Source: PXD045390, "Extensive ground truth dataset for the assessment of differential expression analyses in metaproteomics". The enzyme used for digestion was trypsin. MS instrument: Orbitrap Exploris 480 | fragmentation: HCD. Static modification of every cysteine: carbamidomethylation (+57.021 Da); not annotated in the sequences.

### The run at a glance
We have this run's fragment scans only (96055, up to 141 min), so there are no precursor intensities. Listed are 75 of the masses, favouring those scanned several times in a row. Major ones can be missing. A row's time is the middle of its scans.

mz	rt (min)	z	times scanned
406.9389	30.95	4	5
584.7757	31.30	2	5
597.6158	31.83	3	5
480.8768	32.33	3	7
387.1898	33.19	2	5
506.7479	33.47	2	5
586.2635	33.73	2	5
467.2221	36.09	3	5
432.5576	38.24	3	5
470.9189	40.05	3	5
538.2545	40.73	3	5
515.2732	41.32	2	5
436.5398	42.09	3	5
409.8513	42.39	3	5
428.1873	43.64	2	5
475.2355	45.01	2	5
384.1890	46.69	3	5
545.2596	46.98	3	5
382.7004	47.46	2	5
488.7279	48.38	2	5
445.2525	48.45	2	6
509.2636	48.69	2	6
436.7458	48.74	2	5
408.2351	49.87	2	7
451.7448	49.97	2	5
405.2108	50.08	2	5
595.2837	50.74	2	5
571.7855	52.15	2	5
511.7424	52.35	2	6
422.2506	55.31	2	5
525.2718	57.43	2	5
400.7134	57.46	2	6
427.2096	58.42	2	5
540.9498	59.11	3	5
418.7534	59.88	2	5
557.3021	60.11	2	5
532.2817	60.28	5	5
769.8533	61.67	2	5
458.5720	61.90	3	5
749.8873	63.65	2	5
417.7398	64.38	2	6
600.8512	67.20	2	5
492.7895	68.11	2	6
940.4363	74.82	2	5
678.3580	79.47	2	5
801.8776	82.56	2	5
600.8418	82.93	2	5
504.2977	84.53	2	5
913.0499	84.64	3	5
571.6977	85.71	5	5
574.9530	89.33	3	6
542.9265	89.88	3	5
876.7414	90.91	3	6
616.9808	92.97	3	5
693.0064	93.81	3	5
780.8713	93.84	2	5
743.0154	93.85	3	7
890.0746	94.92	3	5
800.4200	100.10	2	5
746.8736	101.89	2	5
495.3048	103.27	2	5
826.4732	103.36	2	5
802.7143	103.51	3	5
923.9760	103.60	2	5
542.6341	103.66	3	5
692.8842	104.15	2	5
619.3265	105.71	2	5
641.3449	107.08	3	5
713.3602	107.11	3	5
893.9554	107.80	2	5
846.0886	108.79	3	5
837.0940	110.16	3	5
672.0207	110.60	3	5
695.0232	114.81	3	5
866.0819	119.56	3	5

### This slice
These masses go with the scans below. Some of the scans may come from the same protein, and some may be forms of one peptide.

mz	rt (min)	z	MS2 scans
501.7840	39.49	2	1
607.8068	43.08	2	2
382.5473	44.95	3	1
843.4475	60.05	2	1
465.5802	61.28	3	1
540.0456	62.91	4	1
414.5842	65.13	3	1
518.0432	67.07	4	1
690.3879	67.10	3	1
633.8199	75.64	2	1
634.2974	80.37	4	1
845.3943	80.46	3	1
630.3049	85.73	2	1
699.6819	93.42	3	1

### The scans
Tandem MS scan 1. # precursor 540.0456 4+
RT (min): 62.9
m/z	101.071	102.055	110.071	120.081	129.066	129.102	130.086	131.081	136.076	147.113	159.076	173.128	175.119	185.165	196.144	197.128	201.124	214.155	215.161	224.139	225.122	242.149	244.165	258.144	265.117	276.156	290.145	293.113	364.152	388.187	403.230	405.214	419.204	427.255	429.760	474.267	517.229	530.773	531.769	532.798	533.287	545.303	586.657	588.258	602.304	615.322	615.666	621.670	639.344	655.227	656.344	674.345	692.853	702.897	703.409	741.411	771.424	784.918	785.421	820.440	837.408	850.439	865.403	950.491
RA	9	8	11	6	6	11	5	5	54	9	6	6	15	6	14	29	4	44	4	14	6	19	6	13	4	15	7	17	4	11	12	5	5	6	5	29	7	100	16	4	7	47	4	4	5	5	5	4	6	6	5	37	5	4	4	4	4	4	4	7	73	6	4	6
What it could be:
  QIASGASHNLLHLARPVDEK selected as M+1 (confidence 90%)
Source protein: DNA polymerase III, delta' subunit (holB, Q1MGF9, Rhizobium johnstonii)
Peak identities: 214.16 a2 | 242.15 b2 | 276.16 y2 | 224.14 b2-18 | 258.14 y2-18 | 110.07 immonium H | 129.10 y1-18 | 101.07 a1 | 147.11 y1 | 102.06 immonium E | 225.12 b2-17 | 615.32 b12^2+ | 130.09 y1-17 | 785.42 b15^2+ | 702.90 y12^2+ | 771.42 y13^2+ | 532.80 y9^2+

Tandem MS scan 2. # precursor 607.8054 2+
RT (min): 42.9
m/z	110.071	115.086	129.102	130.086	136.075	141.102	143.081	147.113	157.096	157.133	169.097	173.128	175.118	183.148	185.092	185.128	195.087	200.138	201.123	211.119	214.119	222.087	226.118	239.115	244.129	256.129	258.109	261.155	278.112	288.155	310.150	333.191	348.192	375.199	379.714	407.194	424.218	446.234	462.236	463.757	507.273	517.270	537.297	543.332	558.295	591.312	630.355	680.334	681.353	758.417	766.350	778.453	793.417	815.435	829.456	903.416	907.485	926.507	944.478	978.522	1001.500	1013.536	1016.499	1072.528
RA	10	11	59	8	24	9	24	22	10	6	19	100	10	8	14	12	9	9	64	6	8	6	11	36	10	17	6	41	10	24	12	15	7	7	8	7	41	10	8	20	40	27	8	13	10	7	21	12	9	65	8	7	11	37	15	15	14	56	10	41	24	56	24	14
What it could be:
  AAAGEGQIAAAER (confidence 90%)
Source protein: DNA polymerase III, delta' subunit (holB, Q1MGF9, Rhizobium johnstonii)
Peak identities: 758.42 y7 | 815.44 y8 | 517.27 y5 | 143.08 b2 | 1001.50 y10 | 630.36 y6 | 1072.53 y11 | 680.33 b8-18 | 115.09 a2 | 944.48 y9 | 175.12 y1 | 446.23 y4 | 379.71 y7^2+ | 214.12 b3 | 375.20 y3 | 258.11 internal-AGE
Probably co-isolated: TVSPAPAKEWK (2+), giving 147.11 y1 | 201.12 b2 | 288.16 b3 | 333.19 y2 | 462.24 y3 | 829.46 y7 | 926.51 y8 | 1013.54 y9

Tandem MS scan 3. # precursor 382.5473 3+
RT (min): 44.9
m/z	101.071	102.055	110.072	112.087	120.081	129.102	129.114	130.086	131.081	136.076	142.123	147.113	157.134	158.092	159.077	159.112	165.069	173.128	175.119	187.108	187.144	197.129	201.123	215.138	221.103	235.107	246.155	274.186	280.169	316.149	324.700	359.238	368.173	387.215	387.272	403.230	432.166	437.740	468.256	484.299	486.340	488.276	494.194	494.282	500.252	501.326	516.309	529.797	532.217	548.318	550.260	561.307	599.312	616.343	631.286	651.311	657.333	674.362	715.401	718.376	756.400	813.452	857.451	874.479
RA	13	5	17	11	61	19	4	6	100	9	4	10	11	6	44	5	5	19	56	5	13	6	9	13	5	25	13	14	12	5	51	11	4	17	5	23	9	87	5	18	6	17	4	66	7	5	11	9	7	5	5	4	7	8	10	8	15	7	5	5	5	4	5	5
What it could be:
  SAITVDEVRR (confidence 99%)
Source protein: DNA polymerase III, delta' subunit (holB, Q1MGF9, Rhizobium johnstonii)
Peak identities: 131.08 a2 | 437.74 y7^2+ | 494.28 y8^2+ | 175.12 y1 | 159.08 b2 | 173.13 internal-TV-28 | 387.22 y6^2+ | 657.33 y5-17 | 187.14 internal-IT-28 | 215.14 internal-IT | 280.17 y4^2+ | 112.09 immonium R-17 | 529.80 y9^2+ | 201.12 internal-TV | 674.36 y5 | 197.13 internal-IT-18 | 158.09 y1-17 | 102.06 immonium E | 857.45 y7-17 | 756.40 y6-17 | 316.15 internal-TVD | 874.48 y7 | 129.11 immonium R
Probably co-isolated: CKAGDVIEVR (3+), giving 274.19 y2 | 403.23 y3 | 516.31 y4 | 532.22 b5 | 631.29 b6

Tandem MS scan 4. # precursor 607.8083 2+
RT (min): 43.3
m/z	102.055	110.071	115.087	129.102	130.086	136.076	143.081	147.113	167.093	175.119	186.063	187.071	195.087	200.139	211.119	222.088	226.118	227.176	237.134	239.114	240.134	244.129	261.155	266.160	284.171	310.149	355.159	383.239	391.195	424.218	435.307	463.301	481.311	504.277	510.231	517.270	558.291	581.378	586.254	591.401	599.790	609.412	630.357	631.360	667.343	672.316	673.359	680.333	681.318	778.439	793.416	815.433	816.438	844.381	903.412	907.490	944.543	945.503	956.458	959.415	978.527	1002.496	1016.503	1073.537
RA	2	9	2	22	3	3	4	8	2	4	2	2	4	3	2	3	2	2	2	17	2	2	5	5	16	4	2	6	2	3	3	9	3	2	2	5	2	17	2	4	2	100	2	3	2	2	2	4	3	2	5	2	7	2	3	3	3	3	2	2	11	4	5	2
The same precursor as scan 2 and at about the same time. Recurring here: scan 2's b2, y1, y5, y6 and y8.
What it could be:
  AAAGEGQIAAAER (confidence 90%)
Source protein: DNA polymerase III, delta' subunit (holB, Q1MGF9, Rhizobium johnstonii)
Peak identities: 517.27 y5 | 175.12 y1 | 143.08 b2 | 680.33 b8-18 | 681.32 b8-17 | 630.36 y6 | 815.43 y8 | 115.09 a2 | 102.06 immonium E

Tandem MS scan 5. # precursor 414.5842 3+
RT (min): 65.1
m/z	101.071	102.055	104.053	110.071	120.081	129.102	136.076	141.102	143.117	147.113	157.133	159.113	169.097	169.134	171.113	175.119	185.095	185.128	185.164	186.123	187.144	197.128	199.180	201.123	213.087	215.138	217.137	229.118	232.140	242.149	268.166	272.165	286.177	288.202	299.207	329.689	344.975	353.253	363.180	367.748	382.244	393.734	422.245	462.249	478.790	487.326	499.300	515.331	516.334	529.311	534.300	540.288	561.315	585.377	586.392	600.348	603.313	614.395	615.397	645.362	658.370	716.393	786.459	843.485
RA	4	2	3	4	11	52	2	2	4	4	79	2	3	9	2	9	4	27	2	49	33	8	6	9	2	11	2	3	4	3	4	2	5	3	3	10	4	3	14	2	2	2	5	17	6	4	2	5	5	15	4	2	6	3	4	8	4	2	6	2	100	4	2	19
What it could be:
  ALTLGKPVVMGR (confidence 99%)
Source protein: Dihydrofolate reductase (folA, Q1ME83, Rhizobium johnstonii)
Peak identities: 658.37 y6 | 157.13 a2 | 186.12 internal-GK | 187.14 internal-LT-28 | 185.13 b2 | 843.49 y8 | 462.25 y4 | 529.31 y10^2+ | 363.18 y3 | 215.14 internal-LT | 329.69 y6^2+ | 175.12 y1 | 169.13 internal-PV-28 | 197.13 internal-PV | 478.79 y9^2+ | 561.32 y5 | 422.25 y8^2+ | 286.18 b3 | 268.17 b3-18 | 232.14 y2 | 143.12 internal-LG-28 | 299.21 internal-LGK | 104.05 immonium M | 382.24 internal-GKPV | 786.46 y7 | 393.73 y7^2+ | 171.11 internal-LG

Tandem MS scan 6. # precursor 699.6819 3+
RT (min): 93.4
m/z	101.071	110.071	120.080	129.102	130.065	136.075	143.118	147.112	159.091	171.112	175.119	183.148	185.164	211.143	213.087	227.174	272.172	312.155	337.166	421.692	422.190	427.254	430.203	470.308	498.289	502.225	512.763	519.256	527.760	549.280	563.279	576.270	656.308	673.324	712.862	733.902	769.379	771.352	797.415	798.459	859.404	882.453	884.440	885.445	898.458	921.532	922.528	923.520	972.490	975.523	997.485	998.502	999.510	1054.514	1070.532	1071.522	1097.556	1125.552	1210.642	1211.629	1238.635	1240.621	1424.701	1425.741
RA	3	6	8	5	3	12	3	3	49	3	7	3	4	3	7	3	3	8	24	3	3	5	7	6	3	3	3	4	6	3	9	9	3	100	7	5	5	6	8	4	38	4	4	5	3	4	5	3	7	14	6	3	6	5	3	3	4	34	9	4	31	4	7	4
What it could be:
  SEERPGLLDGAIWPGENTR (confidence 99%)
Source protein: DNA polymerase III, delta' subunit (holB, Q1MGF9, Rhizobium johnstonii)
Peak identities: 673.32 y6 | 159.09 immonium W | 859.40 y7 | 1125.55 b11 | 1238.64 b12 | 337.17 y6^2+ | 576.27 y5 | 1210.64 a12 | 563.28 b11^2+ | 430.20 y7^2+ | 1424.70 b13 | 175.12 y1 | 972.49 y8 | 712.86 b13^2+ | 527.76 b10^2+ | 997.49 b9 | 769.38 b7 | 1054.51 b10 | 1097.56 a11 | 519.26 y4 | 227.17 internal-LL | 502.23 b4 | 422.19 y7-17^2+ iso1 | 421.69 y7-17^2+ | 143.12 internal-GL-28 | 171.11 internal-GL

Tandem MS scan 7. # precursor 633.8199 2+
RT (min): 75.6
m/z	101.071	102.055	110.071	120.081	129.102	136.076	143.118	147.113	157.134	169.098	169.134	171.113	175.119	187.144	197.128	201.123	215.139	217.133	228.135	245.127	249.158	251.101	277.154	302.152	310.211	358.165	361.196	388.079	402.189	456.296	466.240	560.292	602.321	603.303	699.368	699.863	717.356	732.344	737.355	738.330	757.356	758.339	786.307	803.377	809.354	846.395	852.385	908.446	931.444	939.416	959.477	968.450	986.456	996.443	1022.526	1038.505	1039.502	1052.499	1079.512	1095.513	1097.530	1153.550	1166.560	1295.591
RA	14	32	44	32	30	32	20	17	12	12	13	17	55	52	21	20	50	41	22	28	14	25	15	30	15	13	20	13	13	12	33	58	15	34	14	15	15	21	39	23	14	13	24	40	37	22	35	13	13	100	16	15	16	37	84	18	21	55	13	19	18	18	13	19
What it could be:
  LTISDGYNLDR (confidence 99%)
Source protein: DNA polymerase III, delta' subunit (holB, Q1MGF9, Rhizobium johnstonii)
Peak identities: 939.42 y8 | 1052.50 y9 | 175.12 y1 | 187.14 a2 | 215.14 b2 | 737.36 y6 | 852.39 y7 | 136.08 immonium Y | 846.40 b8-18 | 197.13 b2-18 | 1153.55 y10 | 959.48 b9-18 | 310.21 b3-18

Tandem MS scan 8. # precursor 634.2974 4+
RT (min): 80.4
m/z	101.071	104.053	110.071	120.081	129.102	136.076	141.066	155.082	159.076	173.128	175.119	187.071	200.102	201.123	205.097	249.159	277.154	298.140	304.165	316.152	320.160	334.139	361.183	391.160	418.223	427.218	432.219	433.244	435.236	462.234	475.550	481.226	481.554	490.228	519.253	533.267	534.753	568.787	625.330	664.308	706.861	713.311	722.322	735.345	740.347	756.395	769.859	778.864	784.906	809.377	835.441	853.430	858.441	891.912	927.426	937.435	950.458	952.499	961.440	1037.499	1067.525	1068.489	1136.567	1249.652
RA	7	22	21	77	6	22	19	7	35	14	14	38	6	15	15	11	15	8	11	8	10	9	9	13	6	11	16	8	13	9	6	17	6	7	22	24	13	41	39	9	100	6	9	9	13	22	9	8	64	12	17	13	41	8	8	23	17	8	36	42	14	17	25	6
What it could be:
  QAAIDHPDVSMAHSLPEAMTAADR (confidence 90%)
Source protein: Dihydrofolate reductase (folA, Q1ME83, Rhizobium johnstonii)
Peak identities: 961.44 y9 | 533.27 y5 | 104.05 immonium M | 110.07 immonium H | 481.23 y9^2+ | 432.22 y4 | 175.12 y1 | 735.35 y7 | 361.18 y3 | 664.31 y6 | 722.32 b14-17^2+ | 891.91 b17-17^2+ | 778.86 b15-17^2+ | 927.43 b18-17^2+ | 101.07 a1 | 200.10 b2
Probably co-isolated: GEFGVYLVSDGTNKPYR (3+), giving 187.07 b2 | 334.14 b3 | 391.16 b4 | 435.24 y3 | 490.23 b5 | 835.44 y7 | 1037.50 y9 | 1136.57 y10 | 1249.65 y11

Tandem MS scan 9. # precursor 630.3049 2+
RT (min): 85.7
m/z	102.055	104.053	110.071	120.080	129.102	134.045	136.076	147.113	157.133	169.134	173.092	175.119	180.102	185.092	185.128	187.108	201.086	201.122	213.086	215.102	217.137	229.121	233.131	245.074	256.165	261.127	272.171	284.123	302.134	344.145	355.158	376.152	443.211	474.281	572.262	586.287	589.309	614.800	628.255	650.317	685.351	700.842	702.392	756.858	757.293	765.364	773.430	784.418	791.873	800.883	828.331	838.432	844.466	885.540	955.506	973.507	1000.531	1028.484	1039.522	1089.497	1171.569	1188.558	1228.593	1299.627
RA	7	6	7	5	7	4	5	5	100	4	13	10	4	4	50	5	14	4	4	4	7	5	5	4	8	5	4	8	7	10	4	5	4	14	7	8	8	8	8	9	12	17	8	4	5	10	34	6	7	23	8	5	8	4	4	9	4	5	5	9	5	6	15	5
What it could be: unidentified

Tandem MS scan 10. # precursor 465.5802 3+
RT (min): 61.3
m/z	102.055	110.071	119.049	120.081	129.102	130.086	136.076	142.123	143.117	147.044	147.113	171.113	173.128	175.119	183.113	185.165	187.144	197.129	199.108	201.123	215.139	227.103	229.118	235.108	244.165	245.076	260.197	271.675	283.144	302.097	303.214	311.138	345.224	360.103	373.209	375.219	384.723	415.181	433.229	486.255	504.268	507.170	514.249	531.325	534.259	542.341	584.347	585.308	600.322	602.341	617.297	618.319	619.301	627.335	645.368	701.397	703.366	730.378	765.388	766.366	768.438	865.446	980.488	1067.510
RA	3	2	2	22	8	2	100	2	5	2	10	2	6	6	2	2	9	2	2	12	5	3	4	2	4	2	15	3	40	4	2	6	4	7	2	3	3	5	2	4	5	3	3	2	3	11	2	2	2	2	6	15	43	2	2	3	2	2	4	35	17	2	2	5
Against scan 7, this peptide measures about 128.09 Da heavier. Shared peaks include that scan's b2. Moved by the same mass: scan 7's y1 to 303.21 (y2 here), y6 to 865.45 (y7 here), y7 to 980.49 (y8 here), y8 to 1067.51 (y9 here).
What it could be:
  LTISDGYNLDRK (confidence 99%)
Source protein: DNA polymerase III, delta' subunit (holB, Q1MGF9, Rhizobium johnstonii)
Peak identities: 136.08 immonium Y | 147.11 y1 | 187.14 a2 | 129.10 y1-18 | 1067.51 y9 | 215.14 b2 | 534.26 y9^2+ | 130.09 y1-17 | 197.13 b2-18 | 865.45 y7 | 645.37 y5 | 303.21 y2 | 980.49 y8 | 531.33 y4 | 433.23 y7^2+

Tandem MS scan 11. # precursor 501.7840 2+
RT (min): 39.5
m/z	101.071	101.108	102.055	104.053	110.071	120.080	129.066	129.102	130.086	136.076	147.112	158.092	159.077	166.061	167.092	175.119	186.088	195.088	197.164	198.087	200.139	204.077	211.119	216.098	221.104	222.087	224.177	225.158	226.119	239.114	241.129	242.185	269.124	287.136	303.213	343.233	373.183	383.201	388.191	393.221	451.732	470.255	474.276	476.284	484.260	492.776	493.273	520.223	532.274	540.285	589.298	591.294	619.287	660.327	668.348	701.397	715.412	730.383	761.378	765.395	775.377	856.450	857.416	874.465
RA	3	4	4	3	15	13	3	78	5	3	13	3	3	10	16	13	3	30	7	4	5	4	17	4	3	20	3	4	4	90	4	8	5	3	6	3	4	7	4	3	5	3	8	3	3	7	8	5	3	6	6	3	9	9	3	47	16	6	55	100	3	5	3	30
What it could be:
  KLTQEANAK (confidence 85%)
Source protein: Neopullulanase SusA (susA, Q8A1G0, Bacteroides thetaiotaomicron)
Peak identities: 129.10 y1-18 | 761.38 y7 | 874.47 y8 | 147.11 y1 | 660.33 y6 | 242.19 b2 | 493.27 prec-17^2+ | 492.78 prec-18^2+ | 856.45 b8 | 200.14 y2-18 | 130.09 y1-17 | 101.11 a1 | 102.06 immonium E | 225.16 b2-17 | 101.07 immonium Q | 343.23 b3 | 224.18 b2-18 | 532.27 y5

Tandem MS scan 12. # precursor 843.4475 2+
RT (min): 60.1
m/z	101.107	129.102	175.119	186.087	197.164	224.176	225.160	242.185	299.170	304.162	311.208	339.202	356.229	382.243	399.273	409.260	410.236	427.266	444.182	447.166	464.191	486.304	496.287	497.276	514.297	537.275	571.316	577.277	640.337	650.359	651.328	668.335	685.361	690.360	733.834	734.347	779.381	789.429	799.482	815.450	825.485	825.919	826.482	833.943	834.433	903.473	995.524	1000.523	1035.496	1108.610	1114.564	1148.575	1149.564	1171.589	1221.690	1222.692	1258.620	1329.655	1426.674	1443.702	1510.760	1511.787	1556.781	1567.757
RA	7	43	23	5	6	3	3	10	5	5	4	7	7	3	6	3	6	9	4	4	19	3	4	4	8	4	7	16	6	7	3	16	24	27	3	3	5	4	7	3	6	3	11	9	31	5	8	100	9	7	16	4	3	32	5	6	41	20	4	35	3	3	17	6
What it could be: no confident match

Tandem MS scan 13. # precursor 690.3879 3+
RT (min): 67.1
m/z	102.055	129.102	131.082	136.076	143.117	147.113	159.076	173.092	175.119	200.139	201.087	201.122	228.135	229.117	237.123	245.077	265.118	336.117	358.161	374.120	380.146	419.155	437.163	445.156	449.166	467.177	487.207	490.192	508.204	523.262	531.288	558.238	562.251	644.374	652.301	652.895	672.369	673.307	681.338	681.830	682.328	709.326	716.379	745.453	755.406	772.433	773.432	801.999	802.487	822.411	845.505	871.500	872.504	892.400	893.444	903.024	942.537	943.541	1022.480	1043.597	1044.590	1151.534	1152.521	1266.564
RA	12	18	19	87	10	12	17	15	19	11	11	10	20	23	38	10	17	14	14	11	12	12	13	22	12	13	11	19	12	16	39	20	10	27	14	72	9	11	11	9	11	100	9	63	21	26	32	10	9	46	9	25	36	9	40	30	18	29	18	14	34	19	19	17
What it could be:
  TYDSIGKPLPGRPNVVISR (confidence 90%)
Source protein: Dihydrofolate reductase (folA, Q1ME83, Rhizobium johnstonii)
Peak identities: 136.08 immonium Y | 652.90 y12^2+ | 745.45 y14^2+ | 237.12 a2 | 903.02 y17^2+ | 644.37 y12-17^2+ | 175.12 y1 | 265.12 b2 | 467.18 b4 | 449.17 b4-18 | 380.15 b3 | 802.00 y15^2+ | 562.25 b5-18 | 845.51 y16^2+
Probably co-isolated: IDEEALGEAYNR (2+), giving 229.12 b2 | 358.16 b3 | 487.21 b4 | 523.26 y4 | 558.24 b5 | 652.30 y5 | 709.33 y6 | 822.41 y7 | 893.44 y8 | 1151.53 y10 | 1266.56 y11

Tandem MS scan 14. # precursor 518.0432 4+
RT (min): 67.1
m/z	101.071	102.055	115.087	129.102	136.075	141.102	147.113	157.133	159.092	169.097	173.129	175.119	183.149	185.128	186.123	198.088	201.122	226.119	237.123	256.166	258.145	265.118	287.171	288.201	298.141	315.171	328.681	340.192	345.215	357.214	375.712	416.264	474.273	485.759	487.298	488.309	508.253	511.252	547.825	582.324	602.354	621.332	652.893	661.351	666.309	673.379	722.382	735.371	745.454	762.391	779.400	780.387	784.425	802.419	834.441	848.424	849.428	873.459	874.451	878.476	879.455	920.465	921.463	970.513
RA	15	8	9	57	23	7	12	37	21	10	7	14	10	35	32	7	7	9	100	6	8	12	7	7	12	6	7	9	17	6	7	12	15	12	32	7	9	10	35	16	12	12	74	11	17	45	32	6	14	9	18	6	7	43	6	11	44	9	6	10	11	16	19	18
The same neutral mass as scan 13, at another charge and at about the same time. Shared peaks include scan 13's b2, y1, y12^2+ and y14^2+.
What it could be:
  TYDSIGKPLPGRPNVVISR (confidence 90%)
Source protein: Dihydrofolate reductase (folA, Q1ME83, Rhizobium johnstonii)
Peak identities: 237.12 a2 | 652.89 y12^2+ | 547.83 y10^2+ | 136.08 immonium Y | 175.12 y1 | 745.45 y14^2+ | 265.12 b2 | 602.35 y17^3+ | 258.15 internal-SIG
Probably co-isolated: VKEPQPAEWAQLR (3+), giving 288.20 y2 | 357.21 b3 | 416.26 y3 | 487.30 y4 | 582.32 b5 | 673.38 y5 | 802.42 y6 | 873.46 y7 | 879.46 b8 | 970.51 y8

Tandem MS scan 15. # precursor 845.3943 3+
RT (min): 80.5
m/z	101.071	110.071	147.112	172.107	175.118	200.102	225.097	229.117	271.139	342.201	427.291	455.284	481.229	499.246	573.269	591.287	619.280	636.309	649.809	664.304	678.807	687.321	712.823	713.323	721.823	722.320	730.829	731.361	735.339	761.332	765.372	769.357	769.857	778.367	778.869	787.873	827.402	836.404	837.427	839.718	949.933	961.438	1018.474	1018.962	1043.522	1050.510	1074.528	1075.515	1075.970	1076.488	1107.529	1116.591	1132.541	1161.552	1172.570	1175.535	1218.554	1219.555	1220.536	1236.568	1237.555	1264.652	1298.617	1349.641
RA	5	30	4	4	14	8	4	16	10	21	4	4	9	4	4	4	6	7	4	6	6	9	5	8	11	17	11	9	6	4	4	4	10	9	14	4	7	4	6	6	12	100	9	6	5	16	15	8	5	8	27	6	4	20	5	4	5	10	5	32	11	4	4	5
The same neutral mass as scan 8, in a different charge state and at about the same time. Shared peaks include that scan's b2, y1, y6, y7, y9 and y9^2+.
What it could be:
  QAAIDHPDVSMAHSLPEAMTAADR (confidence 99%)
Source protein: Dihydrofolate reductase (folA, Q1ME83, Rhizobium johnstonii)
Peak identities: 961.44 y9 | 1236.57 b12 | 110.07 immonium H | 1161.55 y11 | 722.32 b14-17^2+ | 229.12 internal-ID | 1074.53 y10 | 175.12 y1 | 778.87 b15-17^2+ | 949.93 y18^2+ | 730.83 b14^2+ | 721.82 b14-18^2+ | 271.14 b3 | 1219.56 b12-17 | 481.23 y9^2+ | 1018.47 y19^2+ | 778.37 b15-18^2+ | 687.32 b13^2+ | 200.10 b2 | 636.31 b6 | 827.40 b16-17^2+ | 839.72 prec-17^3+ | 735.34 y7 | 678.81 b13-17^2+ | 664.30 y6 | 619.28 b6-17 | 101.07 a1 | 1075.97 y20^2+ | 1218.55 b12-18 | 1298.62 y12 | 172.11 a2 | 649.81 y12^2+ | 499.25 b5 | 1132.54 y21^2+ | 225.10 internal-HS

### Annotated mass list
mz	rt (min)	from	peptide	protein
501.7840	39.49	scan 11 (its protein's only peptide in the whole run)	KLTQEANAK	susA (rests on one peptide)
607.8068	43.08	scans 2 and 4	AAAGEGQIAAAER	holB
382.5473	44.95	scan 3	SAITVDEVRR	holB
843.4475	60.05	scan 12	unassigned	-
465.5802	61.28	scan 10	LTISDGYNLDRK	holB
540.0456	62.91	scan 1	QIASGASHNLLHLARPVDEK selected as M+1	holB
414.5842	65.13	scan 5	ALTLGKPVVMGR	folA
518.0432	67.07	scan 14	TYDSIGKPLPGRPNVVISR	folA
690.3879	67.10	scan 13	TYDSIGKPLPGRPNVVISR	folA
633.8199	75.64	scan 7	LTISDGYNLDR	holB
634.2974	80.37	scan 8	QAAIDHPDVSMAHSLPEAMTAADR	folA
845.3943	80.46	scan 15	QAAIDHPDVSMAHSLPEAMTAADR	folA
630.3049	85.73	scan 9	unassigned	-
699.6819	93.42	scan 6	SEERPGLLDGAIWPGENTR	holB

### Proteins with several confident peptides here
- Scans 1, 2, 3, 4, 6, 7 and 10: 6 peptides of DNA polymerase III, delta' subunit (holB, Q1MGF9, Rhizobium johnstonii). These scans cover residues 2-20, 90-109, 115-124, 291-303 and 315-326 of its 341 residues.
- Scans 5, 8, 13, 14 and 15: 3 peptides of Dihydrofolate reductase (folA, Q1ME83, Rhizobium johnstonii). These scans cover residues 37-48 and 50-92 of its 172 residues.